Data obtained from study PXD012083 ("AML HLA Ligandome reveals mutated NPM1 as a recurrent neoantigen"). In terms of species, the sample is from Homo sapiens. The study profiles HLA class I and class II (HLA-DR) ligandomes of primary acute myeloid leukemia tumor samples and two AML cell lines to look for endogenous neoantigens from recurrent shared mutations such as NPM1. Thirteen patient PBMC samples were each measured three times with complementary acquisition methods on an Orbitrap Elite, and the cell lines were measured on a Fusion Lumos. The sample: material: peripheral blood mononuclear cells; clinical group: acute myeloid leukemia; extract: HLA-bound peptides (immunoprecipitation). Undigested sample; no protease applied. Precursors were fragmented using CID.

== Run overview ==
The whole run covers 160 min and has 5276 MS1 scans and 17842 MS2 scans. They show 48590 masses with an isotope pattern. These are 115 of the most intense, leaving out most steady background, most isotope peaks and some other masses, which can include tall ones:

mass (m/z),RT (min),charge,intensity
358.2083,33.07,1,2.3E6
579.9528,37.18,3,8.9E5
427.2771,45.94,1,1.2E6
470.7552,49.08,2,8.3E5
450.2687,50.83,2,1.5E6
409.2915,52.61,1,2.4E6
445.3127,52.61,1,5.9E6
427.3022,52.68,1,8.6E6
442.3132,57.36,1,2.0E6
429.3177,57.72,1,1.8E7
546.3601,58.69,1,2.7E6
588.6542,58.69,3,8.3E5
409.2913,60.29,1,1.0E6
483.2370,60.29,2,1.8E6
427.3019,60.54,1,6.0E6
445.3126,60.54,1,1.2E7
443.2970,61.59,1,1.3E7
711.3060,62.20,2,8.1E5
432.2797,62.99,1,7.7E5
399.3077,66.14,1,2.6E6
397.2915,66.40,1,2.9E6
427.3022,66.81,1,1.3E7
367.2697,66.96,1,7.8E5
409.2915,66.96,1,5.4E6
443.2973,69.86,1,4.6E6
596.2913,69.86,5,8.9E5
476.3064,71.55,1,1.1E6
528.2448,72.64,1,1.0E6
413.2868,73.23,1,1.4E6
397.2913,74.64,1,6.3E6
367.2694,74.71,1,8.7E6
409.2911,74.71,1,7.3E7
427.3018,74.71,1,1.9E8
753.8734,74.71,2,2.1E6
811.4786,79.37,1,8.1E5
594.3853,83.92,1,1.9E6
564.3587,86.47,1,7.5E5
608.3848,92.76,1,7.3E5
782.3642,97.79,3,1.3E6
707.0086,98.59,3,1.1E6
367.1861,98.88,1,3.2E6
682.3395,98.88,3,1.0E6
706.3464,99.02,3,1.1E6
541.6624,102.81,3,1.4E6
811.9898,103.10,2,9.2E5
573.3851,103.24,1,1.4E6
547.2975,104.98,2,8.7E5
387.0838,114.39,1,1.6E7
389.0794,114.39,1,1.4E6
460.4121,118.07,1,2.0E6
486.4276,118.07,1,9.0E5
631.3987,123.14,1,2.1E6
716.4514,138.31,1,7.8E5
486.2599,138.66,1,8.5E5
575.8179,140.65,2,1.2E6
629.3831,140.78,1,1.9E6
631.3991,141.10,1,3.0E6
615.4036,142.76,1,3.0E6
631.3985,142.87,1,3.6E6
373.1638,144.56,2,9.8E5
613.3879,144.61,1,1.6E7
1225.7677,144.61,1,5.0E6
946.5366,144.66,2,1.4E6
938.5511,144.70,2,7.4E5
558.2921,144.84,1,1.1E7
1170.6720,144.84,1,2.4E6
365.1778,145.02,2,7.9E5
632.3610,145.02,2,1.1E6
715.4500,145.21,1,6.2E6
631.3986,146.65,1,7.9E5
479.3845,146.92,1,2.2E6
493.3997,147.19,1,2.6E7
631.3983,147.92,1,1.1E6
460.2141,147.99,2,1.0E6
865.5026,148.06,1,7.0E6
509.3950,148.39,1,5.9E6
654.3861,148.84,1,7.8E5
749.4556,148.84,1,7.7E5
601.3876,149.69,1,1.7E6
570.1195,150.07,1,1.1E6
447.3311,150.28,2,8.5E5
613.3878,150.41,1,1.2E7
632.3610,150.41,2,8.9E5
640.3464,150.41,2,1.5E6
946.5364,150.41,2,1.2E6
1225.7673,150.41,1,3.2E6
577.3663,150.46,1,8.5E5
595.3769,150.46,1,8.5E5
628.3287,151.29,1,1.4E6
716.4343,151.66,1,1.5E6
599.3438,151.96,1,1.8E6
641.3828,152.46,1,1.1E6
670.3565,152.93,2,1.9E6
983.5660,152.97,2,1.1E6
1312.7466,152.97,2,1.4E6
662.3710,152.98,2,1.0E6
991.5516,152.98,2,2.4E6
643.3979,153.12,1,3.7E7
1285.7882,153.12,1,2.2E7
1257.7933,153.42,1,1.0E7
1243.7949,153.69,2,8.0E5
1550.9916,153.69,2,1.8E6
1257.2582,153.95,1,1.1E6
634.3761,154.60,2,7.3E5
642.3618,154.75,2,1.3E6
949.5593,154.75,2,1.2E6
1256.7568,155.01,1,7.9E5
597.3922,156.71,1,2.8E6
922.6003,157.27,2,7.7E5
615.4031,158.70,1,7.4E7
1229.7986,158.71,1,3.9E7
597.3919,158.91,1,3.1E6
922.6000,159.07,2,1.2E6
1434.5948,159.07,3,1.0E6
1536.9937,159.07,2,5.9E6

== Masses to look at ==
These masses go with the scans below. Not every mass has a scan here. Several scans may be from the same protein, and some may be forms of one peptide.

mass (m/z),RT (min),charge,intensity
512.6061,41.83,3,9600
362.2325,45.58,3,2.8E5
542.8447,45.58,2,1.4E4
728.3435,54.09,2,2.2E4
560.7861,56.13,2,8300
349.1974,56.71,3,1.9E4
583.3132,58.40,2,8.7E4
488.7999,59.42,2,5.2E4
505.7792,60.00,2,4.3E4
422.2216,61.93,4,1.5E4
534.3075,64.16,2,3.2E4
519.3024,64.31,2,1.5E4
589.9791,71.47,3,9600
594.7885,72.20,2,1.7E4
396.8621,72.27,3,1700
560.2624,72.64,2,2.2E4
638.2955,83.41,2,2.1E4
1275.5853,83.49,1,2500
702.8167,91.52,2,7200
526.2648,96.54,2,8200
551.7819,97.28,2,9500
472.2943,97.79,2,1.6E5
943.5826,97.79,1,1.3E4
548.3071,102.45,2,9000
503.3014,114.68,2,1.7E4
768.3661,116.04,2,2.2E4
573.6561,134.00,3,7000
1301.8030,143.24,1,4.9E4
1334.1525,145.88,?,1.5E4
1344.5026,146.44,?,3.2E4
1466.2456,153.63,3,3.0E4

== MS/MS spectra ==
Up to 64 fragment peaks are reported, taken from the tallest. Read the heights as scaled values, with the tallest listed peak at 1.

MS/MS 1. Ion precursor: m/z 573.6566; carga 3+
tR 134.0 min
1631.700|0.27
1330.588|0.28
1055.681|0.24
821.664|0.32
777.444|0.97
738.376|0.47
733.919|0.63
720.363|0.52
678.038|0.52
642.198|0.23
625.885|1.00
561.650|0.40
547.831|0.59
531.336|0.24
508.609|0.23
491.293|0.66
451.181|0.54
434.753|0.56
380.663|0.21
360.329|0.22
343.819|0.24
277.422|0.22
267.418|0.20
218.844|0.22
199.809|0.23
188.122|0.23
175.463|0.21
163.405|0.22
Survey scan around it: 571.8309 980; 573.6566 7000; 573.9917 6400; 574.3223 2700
Fragment annotation: 738.376 is y6; 434.753 is b10^2+; 491.293 is b11^2+; 547.831 is b12^2+; 625.885 is b13^2+; 733.919 is b15^2+; 777.444 is b16^2+; 451.181 is y4-18; 720.363 is y6-18
Matches:
- AGRLAGLSAALLRTDSF (confidence 90%)
Protein: Succinate-semialdehyde dehydrogenase, mitochondrial (ALDH5A1, P51649)

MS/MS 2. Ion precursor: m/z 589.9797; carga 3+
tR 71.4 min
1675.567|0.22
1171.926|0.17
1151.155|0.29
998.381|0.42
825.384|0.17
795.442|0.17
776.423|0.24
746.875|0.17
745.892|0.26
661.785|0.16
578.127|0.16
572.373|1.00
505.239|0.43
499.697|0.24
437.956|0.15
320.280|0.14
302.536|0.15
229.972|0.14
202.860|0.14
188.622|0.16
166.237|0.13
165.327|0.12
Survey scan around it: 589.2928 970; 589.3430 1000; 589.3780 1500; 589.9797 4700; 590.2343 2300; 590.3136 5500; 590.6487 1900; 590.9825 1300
Fragment annotation: no assignments
Matches: unknown

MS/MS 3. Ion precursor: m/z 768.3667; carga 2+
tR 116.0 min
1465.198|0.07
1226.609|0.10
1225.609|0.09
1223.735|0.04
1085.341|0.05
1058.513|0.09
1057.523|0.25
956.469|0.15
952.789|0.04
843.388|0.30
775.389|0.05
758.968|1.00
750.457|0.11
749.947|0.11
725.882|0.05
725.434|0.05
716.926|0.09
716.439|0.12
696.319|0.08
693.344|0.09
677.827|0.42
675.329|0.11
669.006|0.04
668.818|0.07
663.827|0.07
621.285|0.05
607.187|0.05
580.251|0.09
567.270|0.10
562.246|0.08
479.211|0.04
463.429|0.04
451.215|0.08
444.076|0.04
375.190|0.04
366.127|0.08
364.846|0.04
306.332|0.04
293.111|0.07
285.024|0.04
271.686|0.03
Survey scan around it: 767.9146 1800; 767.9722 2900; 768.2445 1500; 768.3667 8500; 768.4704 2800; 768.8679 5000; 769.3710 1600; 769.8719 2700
Fragment annotation: 567.270 is y4; 696.319 is y5; 843.388 is y6; 956.469 is y7; 1057.523 is y8; 366.127 is b3; 479.211 is b4; 580.251 is b5; 693.344 is b6; 1225.609 is b10; 677.827 is b11^2+; 293.111 is y2-18; 562.246 is b5-18; 675.329 is b6-18; 668.818 is b11-18^2+; 451.215 is a4; 1226.609 is b10 isotope
Matches:
- YSDITIFEKQEY (confidence 99%)
Protein: Dihydropyrimidine dehydrogenase [NADP(+)] (DPYD, Q12882)

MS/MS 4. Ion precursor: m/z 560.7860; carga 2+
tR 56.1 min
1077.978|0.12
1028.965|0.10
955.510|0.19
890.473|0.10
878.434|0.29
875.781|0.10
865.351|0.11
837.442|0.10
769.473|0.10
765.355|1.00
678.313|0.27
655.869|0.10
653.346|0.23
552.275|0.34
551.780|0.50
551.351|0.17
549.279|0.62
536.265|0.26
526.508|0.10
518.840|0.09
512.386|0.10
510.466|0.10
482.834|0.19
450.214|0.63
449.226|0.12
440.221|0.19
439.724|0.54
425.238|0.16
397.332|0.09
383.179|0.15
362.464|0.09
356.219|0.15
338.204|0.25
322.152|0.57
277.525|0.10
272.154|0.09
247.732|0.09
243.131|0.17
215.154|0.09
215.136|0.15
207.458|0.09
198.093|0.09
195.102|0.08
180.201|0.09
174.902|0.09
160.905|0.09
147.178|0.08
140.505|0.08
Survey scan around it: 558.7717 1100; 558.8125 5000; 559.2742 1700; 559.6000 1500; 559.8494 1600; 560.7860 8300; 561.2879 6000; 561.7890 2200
Fragment annotation: 322.152 is y2; 450.214 is y3; 549.279 is y4; 678.313 is y5; 765.355 is y6; 383.179 is y6^2+; 878.434 is y7; 439.724 is y7^2+; 243.131 is b2; 356.219 is b3; 955.510 is b8; 338.204 is b3-18; 425.238 is b4-18; 653.346 is b6-18; 215.136 is a2; 551.780 is p-18^2+; 552.275 is p-17^2+
Matches:
- EIISEVQRM[Oxidation] (confidence 99%)
Protein: Arf-GAP with SH3 domain, ANK repeat and PH domain-containing protein 2 (ASAP2, O43150)

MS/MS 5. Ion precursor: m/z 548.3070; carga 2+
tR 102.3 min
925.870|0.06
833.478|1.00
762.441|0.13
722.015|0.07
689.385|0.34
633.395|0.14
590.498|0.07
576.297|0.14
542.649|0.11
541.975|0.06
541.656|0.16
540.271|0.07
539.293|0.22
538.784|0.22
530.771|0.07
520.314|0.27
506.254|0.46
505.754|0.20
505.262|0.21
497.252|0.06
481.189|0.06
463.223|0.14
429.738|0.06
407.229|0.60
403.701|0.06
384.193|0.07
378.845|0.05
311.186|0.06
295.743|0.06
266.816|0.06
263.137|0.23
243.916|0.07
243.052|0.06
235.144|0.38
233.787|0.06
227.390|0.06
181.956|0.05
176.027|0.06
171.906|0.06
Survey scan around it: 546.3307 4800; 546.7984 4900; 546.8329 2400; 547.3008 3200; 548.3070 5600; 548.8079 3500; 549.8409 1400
Fragment annotation: 407.229 is y3; 520.314 is y4; 633.395 is y5; 762.441 is y6; 833.478 is y7; 263.137 is b2; 463.223 is b4; 576.297 is b5; 689.385 is b6; 235.144 is a2; 539.293 is p-18^2+
Matches:
- YVAEILPKY (confidence 99%)
Protein: NADH dehydrogenase [ubiquinone] iron-sulfur protein 3, mitochondrial (NDUFS3, O75489)

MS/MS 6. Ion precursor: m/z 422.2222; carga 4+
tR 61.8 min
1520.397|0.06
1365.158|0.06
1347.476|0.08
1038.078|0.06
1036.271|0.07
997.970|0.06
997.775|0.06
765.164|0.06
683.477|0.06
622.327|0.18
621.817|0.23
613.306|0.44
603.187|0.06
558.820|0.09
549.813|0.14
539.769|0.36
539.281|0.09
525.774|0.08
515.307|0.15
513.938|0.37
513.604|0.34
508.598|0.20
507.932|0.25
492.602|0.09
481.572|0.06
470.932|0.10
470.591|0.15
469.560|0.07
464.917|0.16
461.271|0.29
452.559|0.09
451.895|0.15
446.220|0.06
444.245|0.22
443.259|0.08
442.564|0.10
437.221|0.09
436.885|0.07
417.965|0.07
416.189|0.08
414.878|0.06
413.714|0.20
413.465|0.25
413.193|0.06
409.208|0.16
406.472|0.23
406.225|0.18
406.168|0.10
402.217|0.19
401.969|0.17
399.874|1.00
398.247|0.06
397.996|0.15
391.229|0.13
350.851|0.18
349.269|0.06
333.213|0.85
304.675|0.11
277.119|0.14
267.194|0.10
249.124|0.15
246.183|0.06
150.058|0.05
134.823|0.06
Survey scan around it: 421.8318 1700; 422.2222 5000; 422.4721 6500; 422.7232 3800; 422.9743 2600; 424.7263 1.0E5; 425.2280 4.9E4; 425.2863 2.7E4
Fragment annotation: 246.183 is y2; 333.213 is y3; 461.271 is y4; 304.675 is y5^2+; 470.591 is y12^3+; 513.604 is y13^3+; 277.119 is b2; 406.168 is b3; 539.769 is b9^2+; 613.306 is b10^2+; 409.208 is b10^3+; 451.895 is b11^3+; 443.259 is y4-18; 444.245 is y4-17; 558.820 is y10-17^2+; 249.124 is a2; 406.225 is p-64^4+; 417.965 is p-17^4+; 406.472 is p-64^4+ isotope; 513.938 is y13^3+ isotope
Matches:
- FEEM[Oxidation]RKAGIFQSVK (confidence 99%)
Protein: Cytochrome c oxidase subunit 6C (COX6C, P09669)

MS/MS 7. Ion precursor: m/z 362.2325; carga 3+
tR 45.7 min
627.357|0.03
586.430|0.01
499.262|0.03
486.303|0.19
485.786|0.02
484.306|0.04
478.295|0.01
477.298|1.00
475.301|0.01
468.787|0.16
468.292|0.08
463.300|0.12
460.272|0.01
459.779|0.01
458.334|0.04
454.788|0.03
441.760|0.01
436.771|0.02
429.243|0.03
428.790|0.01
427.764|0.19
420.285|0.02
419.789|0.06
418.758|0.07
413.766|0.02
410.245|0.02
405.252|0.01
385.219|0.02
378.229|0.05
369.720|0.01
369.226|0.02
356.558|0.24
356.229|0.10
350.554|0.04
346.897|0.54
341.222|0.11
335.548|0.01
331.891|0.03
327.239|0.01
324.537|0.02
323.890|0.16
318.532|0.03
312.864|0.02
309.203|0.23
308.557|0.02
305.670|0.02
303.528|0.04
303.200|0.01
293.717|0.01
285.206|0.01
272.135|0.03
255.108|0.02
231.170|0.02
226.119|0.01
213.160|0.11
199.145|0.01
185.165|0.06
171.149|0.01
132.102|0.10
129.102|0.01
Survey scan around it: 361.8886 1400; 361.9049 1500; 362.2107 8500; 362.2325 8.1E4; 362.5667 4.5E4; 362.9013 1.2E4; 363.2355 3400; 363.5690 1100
Fragment annotation: 132.102 is y1; 231.170 is y2; 458.334 is y4; 586.430 is y5; 293.717 is y5^2+; 323.890 is y8^3+; 272.135 is b2; 385.219 is b3; 499.262 is b4; 627.357 is b5; 378.229 is b6^2+; 427.764 is b7^2+; 477.298 is b8^2+; 213.160 is y2-18; 285.206 is y5-17^2+; 255.108 is b2-17; 305.670 is b5-17^2+; 369.226 is b6-18^2+; 369.720 is b6-17^2+; 418.758 is b7-18^2+; 468.292 is b8-18^2+; 468.787 is b8-17^2+; 356.229 is p-18^3+; 356.558 is p-17^3+; 171.149 is internal VV-28; 199.145 is internal VV; 327.239 is internal KVV
Matches:
- DRLNKKVVL (confidence 99%)
Protein: U5 small nuclear ribonucleoprotein 200 kDa helicase (SNRNP200, O75643)

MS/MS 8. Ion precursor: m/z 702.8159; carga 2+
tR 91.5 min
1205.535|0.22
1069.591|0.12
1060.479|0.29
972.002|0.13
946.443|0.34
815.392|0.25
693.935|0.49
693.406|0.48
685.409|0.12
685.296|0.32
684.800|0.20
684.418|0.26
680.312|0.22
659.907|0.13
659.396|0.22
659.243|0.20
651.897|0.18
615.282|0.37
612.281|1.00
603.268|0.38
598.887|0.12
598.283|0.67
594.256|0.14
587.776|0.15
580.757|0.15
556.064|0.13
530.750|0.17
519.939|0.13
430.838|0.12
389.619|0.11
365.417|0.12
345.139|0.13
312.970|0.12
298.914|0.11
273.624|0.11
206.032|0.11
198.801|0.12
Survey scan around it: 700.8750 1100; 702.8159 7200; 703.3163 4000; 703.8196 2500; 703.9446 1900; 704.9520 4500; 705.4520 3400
Fragment annotation: 345.139 is y2; 615.282 is y4; 815.392 is y6; 587.776 is y9^2+; 946.443 is b8; 1060.479 is b9; 530.750 is b9^2+; 612.281 is b10^2+; 659.243 is b6-18; 1205.535 is b10-18; 603.268 is b10-18^2+
Matches:
- ETTEESLRNYY (confidence 98%)
Protein: Heterogeneous nuclear ribonucleoproteins A2/B1 (HNRNPA2B1, P22626)

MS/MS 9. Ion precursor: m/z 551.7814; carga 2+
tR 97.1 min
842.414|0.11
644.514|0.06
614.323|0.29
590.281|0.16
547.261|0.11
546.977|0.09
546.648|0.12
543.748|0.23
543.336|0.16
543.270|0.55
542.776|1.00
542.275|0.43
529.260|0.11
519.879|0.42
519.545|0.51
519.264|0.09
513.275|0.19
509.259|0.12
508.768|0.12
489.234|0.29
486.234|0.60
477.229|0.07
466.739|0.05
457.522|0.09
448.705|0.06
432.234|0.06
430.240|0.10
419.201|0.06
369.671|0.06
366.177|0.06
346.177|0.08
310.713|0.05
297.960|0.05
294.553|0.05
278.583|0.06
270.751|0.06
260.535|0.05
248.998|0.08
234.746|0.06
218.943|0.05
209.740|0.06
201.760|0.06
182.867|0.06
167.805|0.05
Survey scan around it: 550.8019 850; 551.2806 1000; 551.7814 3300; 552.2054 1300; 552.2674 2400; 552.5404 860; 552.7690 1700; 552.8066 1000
Fragment annotation: 489.234 is y4; 590.281 is y5; 513.275 is b4; 614.323 is b5; 842.414 is b7; 486.234 is b8^2+; 477.229 is b8-18^2+; 542.776 is p-18^2+; 543.270 is p-17^2+
Matches:
- NRLETPMEL (confidence 95%)
Protein: Intermembrane lipid transfer protein VPS13D (VPS13D, Q5THJ4)

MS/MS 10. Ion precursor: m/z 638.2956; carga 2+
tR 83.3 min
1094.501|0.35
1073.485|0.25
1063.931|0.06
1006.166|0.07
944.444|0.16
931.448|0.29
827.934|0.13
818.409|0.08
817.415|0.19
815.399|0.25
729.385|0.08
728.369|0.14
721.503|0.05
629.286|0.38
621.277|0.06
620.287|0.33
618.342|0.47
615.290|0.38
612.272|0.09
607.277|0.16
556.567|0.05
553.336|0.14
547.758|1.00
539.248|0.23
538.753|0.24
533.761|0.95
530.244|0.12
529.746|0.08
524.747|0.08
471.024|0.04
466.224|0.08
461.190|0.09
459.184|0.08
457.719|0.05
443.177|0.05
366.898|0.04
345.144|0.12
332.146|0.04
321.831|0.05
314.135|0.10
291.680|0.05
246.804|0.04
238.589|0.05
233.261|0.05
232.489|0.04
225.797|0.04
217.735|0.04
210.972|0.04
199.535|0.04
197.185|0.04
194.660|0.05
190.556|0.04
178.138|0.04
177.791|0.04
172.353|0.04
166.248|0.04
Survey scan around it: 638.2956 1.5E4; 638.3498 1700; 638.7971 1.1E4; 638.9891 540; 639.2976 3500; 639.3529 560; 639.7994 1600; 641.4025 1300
Compared with scan 8, this peptide measures about 129.04 Da lighter. Recurring here: that scan's y2, y4 and y6. Shifted by that mass, divided by the ion's charge: that scan's b8 to 817.415 (b7 here), b9 to 931.448 (b8 here), b9^2+ to 466.224 (b8^2+ here), b10^2+ to 547.758 (b9^2+ here).
Fragment annotation: 345.144 is y2; 459.184 is y3; 615.290 is y4; 728.369 is y5; 815.399 is y6; 944.444 is y7; 1073.485 is y8; 332.146 is b3; 461.190 is b4; 817.415 is b7; 931.448 is b8; 466.224 is b8^2+; 1094.501 is b9; 547.758 is b9^2+; 314.135 is b3-18; 443.177 is b4-18; 457.719 is b8-17^2+; 538.753 is b9-18^2+; 539.248 is b9-17^2+; 629.286 is p-18^2+
Matches:
- TTEESLRNYY (confidence 99%)
Protein: Heterogeneous nuclear ribonucleoproteins A2/B1 (HNRNPA2B1, P22626)

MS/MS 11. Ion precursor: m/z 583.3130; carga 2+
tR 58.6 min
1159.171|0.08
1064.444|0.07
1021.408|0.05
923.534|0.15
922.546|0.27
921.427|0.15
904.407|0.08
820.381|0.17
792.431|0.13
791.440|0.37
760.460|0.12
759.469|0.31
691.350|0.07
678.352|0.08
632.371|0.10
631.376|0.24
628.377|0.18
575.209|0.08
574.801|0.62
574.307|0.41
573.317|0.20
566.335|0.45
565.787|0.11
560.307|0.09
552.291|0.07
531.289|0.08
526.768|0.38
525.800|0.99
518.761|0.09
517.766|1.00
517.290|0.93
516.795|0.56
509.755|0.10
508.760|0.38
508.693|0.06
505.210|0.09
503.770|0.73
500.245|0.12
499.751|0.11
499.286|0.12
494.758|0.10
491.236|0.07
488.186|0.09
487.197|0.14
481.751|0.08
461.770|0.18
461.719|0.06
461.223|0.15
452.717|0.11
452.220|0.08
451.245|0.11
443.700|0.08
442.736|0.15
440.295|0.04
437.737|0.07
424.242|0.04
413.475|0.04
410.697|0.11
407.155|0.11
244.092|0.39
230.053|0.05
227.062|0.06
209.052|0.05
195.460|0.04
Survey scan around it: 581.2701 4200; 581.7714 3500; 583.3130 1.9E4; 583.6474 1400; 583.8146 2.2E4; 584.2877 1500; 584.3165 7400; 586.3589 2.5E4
Fragment annotation: 631.376 is y5; 759.469 is y6; 461.770 is y7^2+; 525.800 is y8^2+; 244.092 is b2; 407.155 is b3; 691.350 is b5; 410.697 is b6^2+; 461.223 is b7^2+; 517.766 is b8^2+; 516.795 is y8-18^2+; 517.290 is y8-17^2+; 227.062 is b2-17; 904.407 is b7-17; 452.220 is b7-18^2+; 508.760 is b8-18^2+; 574.307 is p-18^2+; 574.801 is p-17^2+
Matches:
- DQYKRETIL (confidence 99%)
Protein: NBAS subunit of NRZ tethering complex (NBAS, A2RRP1)

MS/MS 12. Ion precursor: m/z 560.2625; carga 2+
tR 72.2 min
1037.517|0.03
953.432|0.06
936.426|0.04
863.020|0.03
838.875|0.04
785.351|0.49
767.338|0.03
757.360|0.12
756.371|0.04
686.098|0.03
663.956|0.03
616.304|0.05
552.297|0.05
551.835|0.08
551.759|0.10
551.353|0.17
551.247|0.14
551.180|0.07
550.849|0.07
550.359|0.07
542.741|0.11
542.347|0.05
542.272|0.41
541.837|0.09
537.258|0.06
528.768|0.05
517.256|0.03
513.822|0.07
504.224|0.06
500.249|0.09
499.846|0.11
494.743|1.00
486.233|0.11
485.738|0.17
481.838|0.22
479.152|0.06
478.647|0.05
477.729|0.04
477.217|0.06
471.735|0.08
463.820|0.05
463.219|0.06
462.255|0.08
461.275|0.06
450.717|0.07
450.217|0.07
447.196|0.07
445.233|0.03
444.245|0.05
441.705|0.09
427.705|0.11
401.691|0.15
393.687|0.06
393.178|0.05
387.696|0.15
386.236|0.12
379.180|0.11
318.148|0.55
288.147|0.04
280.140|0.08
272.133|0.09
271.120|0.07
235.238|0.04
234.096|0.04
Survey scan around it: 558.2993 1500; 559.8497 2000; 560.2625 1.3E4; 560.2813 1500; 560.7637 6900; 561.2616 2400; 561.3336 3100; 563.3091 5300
Fragment annotation: 318.148 is y3; 504.224 is y4; 494.743 is y8^2+; 288.147 is b2; 444.245 is b3; 280.140 is b4^2+; 616.304 is b5; 401.691 is b6^2+; 450.217 is b7^2+; 485.738 is b8^2+; 486.233 is y8-17^2+; 271.120 is b2-17; 785.351 is b6-17; 393.178 is b6-17^2+; 441.705 is b7-17^2+; 953.432 is b8-17; 477.217 is b8-17^2+; 551.759 is p-17^2+; 272.133 is internal RD; 450.717 is b7^2+ isotope
Matches:
- MRRDGWPAM (confidence 99%)
Protein: Probable ATP-dependent RNA helicase DDX17 (DDX17, Q92841) (or a close relative)

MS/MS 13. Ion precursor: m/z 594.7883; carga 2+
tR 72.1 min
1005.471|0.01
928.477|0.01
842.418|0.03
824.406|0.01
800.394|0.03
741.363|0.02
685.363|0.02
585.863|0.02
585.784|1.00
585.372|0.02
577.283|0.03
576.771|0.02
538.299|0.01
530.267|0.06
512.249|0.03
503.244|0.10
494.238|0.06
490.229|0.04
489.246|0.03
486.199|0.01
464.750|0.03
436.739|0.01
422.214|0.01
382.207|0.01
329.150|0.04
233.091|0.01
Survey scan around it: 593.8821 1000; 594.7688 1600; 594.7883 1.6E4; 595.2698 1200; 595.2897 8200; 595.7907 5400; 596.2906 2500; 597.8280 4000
Fragment annotation: 329.150 is y2; 685.363 is y5; 800.394 is y6; 928.477 is y7; 464.750 is y7^2+; 530.267 is y8^2+; 512.249 is b8^2+; 486.199 is b4-18; 741.363 is b6-18; 842.418 is b7-18; 1005.471 is b8-18; 503.244 is b8-18^2+; 585.784 is p-18^2+
Matches:
- EMKDRVTYF (confidence 99%)
Protein: Dedicator of cytokinesis protein 8 (DOCK8, Q8NF50)

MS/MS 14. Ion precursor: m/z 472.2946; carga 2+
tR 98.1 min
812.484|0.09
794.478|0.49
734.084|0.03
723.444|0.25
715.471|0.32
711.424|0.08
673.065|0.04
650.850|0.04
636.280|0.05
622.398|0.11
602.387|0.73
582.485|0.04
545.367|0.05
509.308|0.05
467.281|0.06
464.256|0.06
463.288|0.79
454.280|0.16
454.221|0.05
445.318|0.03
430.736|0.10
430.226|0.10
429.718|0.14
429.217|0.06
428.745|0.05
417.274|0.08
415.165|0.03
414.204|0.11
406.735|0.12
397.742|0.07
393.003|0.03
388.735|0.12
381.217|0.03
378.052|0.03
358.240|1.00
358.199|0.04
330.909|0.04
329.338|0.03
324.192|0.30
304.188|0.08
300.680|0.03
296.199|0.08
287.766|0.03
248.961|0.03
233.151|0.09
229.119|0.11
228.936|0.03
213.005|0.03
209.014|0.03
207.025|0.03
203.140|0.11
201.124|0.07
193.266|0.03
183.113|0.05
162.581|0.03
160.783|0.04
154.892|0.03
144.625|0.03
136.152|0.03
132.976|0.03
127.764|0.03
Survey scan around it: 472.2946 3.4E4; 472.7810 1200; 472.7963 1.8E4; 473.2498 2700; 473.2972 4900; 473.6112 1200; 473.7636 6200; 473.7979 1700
Fragment annotation: 203.140 is y2; 304.188 is y3; 417.274 is y4; 545.367 is y5; 602.387 is y6; 715.471 is y7; 358.240 is y7^2+; 229.119 is b2; 812.484 is b8; 324.192 is b3-18; 381.217 is b4-18; 509.308 is b5-18; 622.398 is b6-18; 723.444 is b7-18; 794.478 is b8-18; 397.742 is b8-18^2+; 201.124 is a2; 463.288 is p-18^2+
Matches:
- EVIGKITAL (confidence 99%)
Protein: Centromere/kinetochore protein zw10 homolog (ZW10, O43264)

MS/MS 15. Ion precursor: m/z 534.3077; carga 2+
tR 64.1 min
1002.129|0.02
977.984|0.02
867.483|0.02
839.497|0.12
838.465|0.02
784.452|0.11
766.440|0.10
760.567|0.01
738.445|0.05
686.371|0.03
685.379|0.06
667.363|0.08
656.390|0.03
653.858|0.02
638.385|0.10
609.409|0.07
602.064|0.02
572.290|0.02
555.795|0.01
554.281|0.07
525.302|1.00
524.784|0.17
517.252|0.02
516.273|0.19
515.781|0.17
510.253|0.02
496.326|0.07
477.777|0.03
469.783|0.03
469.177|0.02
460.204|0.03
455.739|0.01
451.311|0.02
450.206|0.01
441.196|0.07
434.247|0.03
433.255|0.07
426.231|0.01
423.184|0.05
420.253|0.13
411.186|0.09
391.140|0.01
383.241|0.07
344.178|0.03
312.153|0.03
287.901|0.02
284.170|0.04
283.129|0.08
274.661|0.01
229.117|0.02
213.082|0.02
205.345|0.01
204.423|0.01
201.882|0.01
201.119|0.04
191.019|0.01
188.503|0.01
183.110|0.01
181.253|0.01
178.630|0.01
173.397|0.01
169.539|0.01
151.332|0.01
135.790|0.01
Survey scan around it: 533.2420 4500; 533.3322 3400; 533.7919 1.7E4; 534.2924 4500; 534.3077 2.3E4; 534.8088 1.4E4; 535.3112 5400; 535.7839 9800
Fragment annotation: 284.170 is y2; 383.241 is y3; 496.326 is y4; 609.409 is y5; 738.445 is y6; 839.497 is y7; 420.253 is y7^2+; 469.783 is y8^2+; 229.117 is b2; 572.290 is b5; 685.379 is b6; 784.452 is b7; 312.153 is b3-18; 441.196 is b4-18; 554.281 is b5-18; 667.363 is b6-18; 766.440 is b7-18; 525.302 is p-18^2+; 344.178 is internal TEL
Matches:
- EVTELLVKH (confidence 99%)
Protein: Poly [ADP-ribose] polymerase tankyrase-2 (TNKS2, Q9H2K2)

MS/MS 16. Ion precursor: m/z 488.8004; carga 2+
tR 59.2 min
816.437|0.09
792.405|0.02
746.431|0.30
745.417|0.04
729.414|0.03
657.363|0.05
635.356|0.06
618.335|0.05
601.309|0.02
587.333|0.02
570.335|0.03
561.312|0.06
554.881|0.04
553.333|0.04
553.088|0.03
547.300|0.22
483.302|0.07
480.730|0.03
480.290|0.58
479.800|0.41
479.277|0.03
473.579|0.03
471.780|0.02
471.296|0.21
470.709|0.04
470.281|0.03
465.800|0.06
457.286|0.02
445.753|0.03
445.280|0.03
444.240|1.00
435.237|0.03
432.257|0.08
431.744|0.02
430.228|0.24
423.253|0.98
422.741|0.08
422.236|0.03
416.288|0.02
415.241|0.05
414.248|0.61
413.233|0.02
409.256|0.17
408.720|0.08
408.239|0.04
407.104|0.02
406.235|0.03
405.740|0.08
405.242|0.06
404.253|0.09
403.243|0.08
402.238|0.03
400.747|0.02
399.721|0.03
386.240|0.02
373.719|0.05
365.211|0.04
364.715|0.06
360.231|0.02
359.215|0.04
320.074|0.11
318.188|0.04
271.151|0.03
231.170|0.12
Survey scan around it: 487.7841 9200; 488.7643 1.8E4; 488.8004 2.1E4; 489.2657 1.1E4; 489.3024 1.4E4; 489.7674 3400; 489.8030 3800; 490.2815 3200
Fragment annotation: 231.170 is y2; 416.288 is y4; 561.312 is b4; 618.335 is b5; 746.431 is b6; 373.719 is b6^2+; 423.253 is b7^2+; 601.309 is b5-17; 364.715 is b6-18^2+; 414.248 is b7-18^2+; 479.800 is p-18^2+; 480.290 is p-17^2+
Matches:
- QRLYGKVL (confidence 95%)
Protein: Polypyrimidine tract-binding protein 3 (PTBP3, O95758)

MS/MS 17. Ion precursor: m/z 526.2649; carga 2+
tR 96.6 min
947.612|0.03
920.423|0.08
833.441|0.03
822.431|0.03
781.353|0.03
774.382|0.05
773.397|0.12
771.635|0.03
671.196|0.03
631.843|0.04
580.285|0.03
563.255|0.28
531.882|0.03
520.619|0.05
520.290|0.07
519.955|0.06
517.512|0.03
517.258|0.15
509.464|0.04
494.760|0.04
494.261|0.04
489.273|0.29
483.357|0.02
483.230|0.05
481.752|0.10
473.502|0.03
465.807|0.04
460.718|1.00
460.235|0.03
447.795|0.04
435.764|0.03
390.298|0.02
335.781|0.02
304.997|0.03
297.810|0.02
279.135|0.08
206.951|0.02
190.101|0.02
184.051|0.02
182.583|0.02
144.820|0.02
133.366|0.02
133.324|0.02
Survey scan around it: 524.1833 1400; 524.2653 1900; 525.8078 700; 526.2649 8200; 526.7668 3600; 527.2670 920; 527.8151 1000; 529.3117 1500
Fragment annotation: 279.135 is y2; 489.273 is y4; 563.255 is b4; 773.397 is b6; 920.423 is b7; 460.718 is b7^2+; 460.235 is y7-18^2+; 517.258 is p-18^2+
Matches:
- NRYEPLM[Oxidation]L (confidence 80%)
- other (confidence 20%)
Protein: Intermembrane lipid transfer protein VPS13D (VPS13D, Q5THJ4), if the peptide is right

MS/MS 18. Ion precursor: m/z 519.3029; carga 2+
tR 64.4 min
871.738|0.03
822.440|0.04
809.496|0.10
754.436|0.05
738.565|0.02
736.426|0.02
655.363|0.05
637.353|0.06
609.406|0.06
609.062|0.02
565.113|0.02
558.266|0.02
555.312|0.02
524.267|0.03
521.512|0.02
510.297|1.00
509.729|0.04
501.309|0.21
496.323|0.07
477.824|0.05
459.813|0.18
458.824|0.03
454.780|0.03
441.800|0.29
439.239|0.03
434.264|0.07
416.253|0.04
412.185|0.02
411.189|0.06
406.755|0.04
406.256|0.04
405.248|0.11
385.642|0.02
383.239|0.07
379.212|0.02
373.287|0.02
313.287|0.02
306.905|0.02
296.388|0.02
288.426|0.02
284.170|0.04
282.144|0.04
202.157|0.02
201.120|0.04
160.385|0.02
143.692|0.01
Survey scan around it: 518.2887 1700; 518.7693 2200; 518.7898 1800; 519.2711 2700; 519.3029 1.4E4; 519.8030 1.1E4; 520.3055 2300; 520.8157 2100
Fragment annotation: 284.170 is y2; 383.239 is y3; 496.323 is y4; 609.406 is y5; 405.248 is y7^2+; 454.780 is y8^2+; 655.363 is b6; 754.436 is b7; 282.144 is b3-18; 411.189 is b4-18; 524.267 is b5-18; 637.353 is b6-18; 736.426 is b7-18; 201.120 is a2; 510.297 is p-18^2+
Matches:
- EVAELLVKH (confidence 99%)
Protein: Poly [ADP-ribose] polymerase tankyrase-2 (TNKS2, Q9H2K2)

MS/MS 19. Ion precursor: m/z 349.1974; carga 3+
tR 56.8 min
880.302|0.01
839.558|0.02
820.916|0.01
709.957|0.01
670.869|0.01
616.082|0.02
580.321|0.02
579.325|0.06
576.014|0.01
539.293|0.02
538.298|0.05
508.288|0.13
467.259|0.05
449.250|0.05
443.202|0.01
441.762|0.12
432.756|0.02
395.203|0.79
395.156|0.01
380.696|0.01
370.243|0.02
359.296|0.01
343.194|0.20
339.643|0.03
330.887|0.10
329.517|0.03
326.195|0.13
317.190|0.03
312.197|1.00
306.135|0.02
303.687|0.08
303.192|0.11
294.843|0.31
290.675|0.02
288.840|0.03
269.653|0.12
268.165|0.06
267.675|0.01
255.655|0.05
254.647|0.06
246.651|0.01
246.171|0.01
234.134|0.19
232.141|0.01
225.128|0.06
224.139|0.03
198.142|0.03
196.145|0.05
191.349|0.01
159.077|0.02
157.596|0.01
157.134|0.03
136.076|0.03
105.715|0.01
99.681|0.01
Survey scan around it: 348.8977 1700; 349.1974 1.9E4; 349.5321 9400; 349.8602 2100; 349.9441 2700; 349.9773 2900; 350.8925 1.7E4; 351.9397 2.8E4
Fragment annotation: 395.203 is y4; 508.288 is y5; 254.647 is y5^2+; 579.325 is y6; 467.259 is b5; 234.134 is b5^2+; 538.298 is b6; 269.653 is b6^2+; 326.195 is b7^2+; 449.250 is b5-18; 225.128 is b5-18^2+; 317.190 is b7-18^2+; 343.194 is p-18^3+
Matches:
- SPKPGALHPAA (confidence 90%)
Protein: Voltage-dependent T-type calcium channel subunit alpha-1G (CACNA1G, O43497)

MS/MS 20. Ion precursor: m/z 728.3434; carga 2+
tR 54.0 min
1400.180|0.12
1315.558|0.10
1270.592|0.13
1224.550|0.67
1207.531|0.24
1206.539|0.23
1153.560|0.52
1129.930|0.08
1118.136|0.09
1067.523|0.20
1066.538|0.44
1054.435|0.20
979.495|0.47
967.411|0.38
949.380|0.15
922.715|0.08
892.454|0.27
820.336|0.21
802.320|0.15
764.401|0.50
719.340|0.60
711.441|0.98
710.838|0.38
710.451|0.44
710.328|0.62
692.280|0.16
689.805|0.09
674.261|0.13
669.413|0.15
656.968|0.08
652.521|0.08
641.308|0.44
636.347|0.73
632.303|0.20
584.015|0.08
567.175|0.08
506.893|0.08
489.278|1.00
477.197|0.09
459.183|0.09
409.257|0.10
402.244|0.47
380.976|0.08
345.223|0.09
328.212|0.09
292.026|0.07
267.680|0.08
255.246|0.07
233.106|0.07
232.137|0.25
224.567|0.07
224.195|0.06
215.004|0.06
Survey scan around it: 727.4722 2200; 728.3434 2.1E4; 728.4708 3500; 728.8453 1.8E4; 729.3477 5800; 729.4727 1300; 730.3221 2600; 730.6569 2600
Fragment annotation: 232.137 is y2; 345.223 is y3; 402.244 is y4; 489.278 is y5; 636.347 is y6; 764.401 is y7; 892.454 is y8; 979.495 is y9; 1066.538 is y10; 1153.560 is y11; 641.308 is y12^2+; 477.197 is b5; 692.280 is b7; 820.336 is b8; 967.411 is b9; 1054.435 is b10; 1224.550 is b12; 632.303 is y12-18^2+; 459.183 is b5-18; 674.261 is b7-18; 802.320 is b8-18; 1206.539 is b12-18; 1207.531 is b12-17; 719.340 is p-18^2+
Matches:
- SSQSSSQQFSGIGR (confidence 99%)
Protein: Probable ATP-dependent RNA helicase DDX17 (DDX17, Q92841)

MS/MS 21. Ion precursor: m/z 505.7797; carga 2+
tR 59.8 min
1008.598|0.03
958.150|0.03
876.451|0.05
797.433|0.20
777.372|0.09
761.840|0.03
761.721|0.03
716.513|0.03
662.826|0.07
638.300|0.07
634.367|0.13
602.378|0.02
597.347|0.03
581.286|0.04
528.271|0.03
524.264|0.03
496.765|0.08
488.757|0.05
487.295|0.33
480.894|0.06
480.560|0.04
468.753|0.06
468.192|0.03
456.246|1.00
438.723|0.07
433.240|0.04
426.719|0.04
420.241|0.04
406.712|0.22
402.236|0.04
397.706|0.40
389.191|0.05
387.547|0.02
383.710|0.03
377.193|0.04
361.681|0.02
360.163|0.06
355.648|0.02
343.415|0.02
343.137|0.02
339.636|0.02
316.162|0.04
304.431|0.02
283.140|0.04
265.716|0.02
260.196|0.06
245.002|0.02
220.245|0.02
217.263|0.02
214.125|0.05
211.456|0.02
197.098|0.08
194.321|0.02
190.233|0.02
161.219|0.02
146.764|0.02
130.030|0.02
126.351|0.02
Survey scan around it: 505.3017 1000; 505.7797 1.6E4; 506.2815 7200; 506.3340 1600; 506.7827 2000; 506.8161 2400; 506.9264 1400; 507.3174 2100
Fragment annotation: 487.295 is y5; 634.367 is y6; 797.433 is y7; 377.193 is b3; 524.264 is b4; 581.286 is b5; 638.300 is b6; 397.706 is b7^2+; 468.753 is y8-17^2+; 360.163 is b3-17; 777.372 is b7-17; 389.191 is b7-17^2+; 876.451 is b8-17; 438.723 is b8-17^2+
Matches:
- GRYFGGRVV (confidence 99%)
Protein: Splicing factor 45 (RBM17, Q96I25)

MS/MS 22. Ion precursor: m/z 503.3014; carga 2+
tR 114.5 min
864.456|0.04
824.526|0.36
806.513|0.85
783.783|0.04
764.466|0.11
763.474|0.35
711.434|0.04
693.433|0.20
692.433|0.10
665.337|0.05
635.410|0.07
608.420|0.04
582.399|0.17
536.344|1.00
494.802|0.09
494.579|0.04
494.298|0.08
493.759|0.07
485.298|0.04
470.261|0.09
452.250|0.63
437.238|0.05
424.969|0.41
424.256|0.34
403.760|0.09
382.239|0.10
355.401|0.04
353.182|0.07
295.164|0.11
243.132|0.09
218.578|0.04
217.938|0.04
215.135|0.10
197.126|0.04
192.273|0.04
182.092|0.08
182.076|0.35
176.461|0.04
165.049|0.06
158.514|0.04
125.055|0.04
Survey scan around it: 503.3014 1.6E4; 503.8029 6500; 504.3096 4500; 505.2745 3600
Fragment annotation: 295.164 is y2; 536.344 is y4; 635.410 is y5; 692.433 is y6; 763.474 is y7; 382.239 is y7^2+; 243.132 is b2; 470.261 is b5; 711.434 is b7; 824.526 is b8; 353.182 is b4-18; 452.250 is b5-18; 693.433 is b7-18; 806.513 is b8-18; 403.760 is b8-18^2+; 215.135 is a2; 494.298 is p-18^2+; 494.802 is p-18^2+ isotope
Matches:
- EIAGVKLLY (confidence 99%)
Protein: Cleavage and polyadenylation specificity factor subunit 3 (CPSF3, Q9UKF6)

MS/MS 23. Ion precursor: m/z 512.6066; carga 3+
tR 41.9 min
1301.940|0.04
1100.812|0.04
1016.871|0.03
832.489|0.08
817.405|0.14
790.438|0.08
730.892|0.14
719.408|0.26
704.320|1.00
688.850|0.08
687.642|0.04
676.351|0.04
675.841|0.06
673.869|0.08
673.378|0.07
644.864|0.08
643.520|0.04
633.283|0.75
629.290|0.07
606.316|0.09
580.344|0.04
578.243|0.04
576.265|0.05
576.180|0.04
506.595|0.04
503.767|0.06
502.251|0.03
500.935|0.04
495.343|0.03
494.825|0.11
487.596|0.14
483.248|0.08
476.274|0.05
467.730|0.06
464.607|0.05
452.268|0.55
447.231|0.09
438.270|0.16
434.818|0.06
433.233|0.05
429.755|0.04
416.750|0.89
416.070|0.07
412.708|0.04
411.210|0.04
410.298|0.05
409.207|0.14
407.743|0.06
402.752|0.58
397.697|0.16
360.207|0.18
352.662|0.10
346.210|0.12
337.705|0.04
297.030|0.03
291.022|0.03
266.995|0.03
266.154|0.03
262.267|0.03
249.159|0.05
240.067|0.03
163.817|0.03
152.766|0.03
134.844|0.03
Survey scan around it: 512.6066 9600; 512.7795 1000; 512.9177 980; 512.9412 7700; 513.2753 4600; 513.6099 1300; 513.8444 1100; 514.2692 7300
Fragment annotation: 576.265 is y6; 633.283 is y7; 704.320 is y8; 352.662 is y8^2+; 817.405 is y9; 409.207 is y9^2+; 675.841 is y13^2+; 606.316 is b5; 719.408 is b6; 360.207 is b6^2+; 832.489 is b7; 416.750 is b7^2+; 452.268 is b8^2+; 580.344 is b11^2+; 644.864 is b12^2+; 673.378 is b13^2+; 730.892 is b14^2+; 407.743 is b7-18^2+; 506.595 is p-18^3+
Matches:
- GKKEYLIAGKAEGDG (confidence 99%)
Protein: Metalloproteinase inhibitor 2 (TIMP2, P16035)

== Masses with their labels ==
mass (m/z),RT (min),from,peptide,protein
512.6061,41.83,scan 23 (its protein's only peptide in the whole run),GKKEYLIAGKAEGDG,TIMP2 (rests on one peptide)
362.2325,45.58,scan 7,DRLNKKVVL,SNRNP200
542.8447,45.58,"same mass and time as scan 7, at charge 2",DRLNKKVVL,SNRNP200
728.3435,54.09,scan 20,SSQSSSQQFSGIGR,DDX17
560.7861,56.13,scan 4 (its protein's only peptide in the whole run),EIISEVQRM[Oxidation],ASAP2 (rests on one peptide)
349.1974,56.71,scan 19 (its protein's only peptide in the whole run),SPKPGALHPAA,CACNA1G (rests on one peptide)
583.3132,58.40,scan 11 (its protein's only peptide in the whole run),DQYKRETIL,NBAS (rests on one peptide)
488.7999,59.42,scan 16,QRLYGKVL,PTBP3
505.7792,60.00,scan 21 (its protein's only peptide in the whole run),GRYFGGRVV,RBM17 (rests on one peptide)
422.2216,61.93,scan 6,FEEM[Oxidation]RKAGIFQSVK,COX6C
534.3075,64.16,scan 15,EVTELLVKH,TNKS2
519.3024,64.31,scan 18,EVAELLVKH,TNKS2
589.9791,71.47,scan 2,unlabelled,-
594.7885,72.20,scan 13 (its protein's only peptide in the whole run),EMKDRVTYF,DOCK8 (rests on one peptide)
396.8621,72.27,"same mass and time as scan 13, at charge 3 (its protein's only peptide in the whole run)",EMKDRVTYF,DOCK8 (rests on one peptide)
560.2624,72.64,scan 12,MRRDGWPAM,DDX17 (or a close relative)
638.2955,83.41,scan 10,TTEESLRNYY,HNRNPA2B1
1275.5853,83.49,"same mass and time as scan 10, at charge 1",TTEESLRNYY,HNRNPA2B1
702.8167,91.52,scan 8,ETTEESLRNYY,HNRNPA2B1
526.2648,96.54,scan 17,NRYEPLM[Oxidation]L (uncertain),"VPS13D, if the peptide is right"
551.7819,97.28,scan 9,NRLETPMEL,VPS13D
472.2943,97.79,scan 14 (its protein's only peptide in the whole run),EVIGKITAL,ZW10 (rests on one peptide)
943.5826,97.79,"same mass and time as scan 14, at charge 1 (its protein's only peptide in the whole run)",EVIGKITAL,ZW10 (rests on one peptide)
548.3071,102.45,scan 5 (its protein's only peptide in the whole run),YVAEILPKY,NDUFS3 (rests on one peptide)
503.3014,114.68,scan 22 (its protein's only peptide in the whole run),EIAGVKLLY,CPSF3 (rests on one peptide)
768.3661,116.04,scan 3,YSDITIFEKQEY,DPYD
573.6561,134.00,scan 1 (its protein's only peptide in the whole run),AGRLAGLSAALLRTDSF,ALDH5A1 (rests on one peptide)
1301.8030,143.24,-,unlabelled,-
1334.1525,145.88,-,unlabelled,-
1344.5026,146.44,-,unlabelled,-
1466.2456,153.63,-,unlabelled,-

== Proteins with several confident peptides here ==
- Scans 8 and 10: 2 peptides of Heterogeneous nuclear ribonucleoproteins A2/B1 (HNRNPA2B1, P22626). These scans cover residues 31-41 of its 353 residues.
- Scans 12 and 20: 2 peptides of Probable ATP-dependent RNA helicase DDX17 (DDX17, Q92841). These scans cover residues 438-446 and 671-684 of its 729 residues. 1 of the peptides could also come from a close relative.
- Scans 15 and 18: 2 peptides of Poly [ADP-ribose] polymerase tankyrase-2 (TNKS2, Q9H2K2). These scans cover residues 258-266 and 573-581 of its 1166 residues.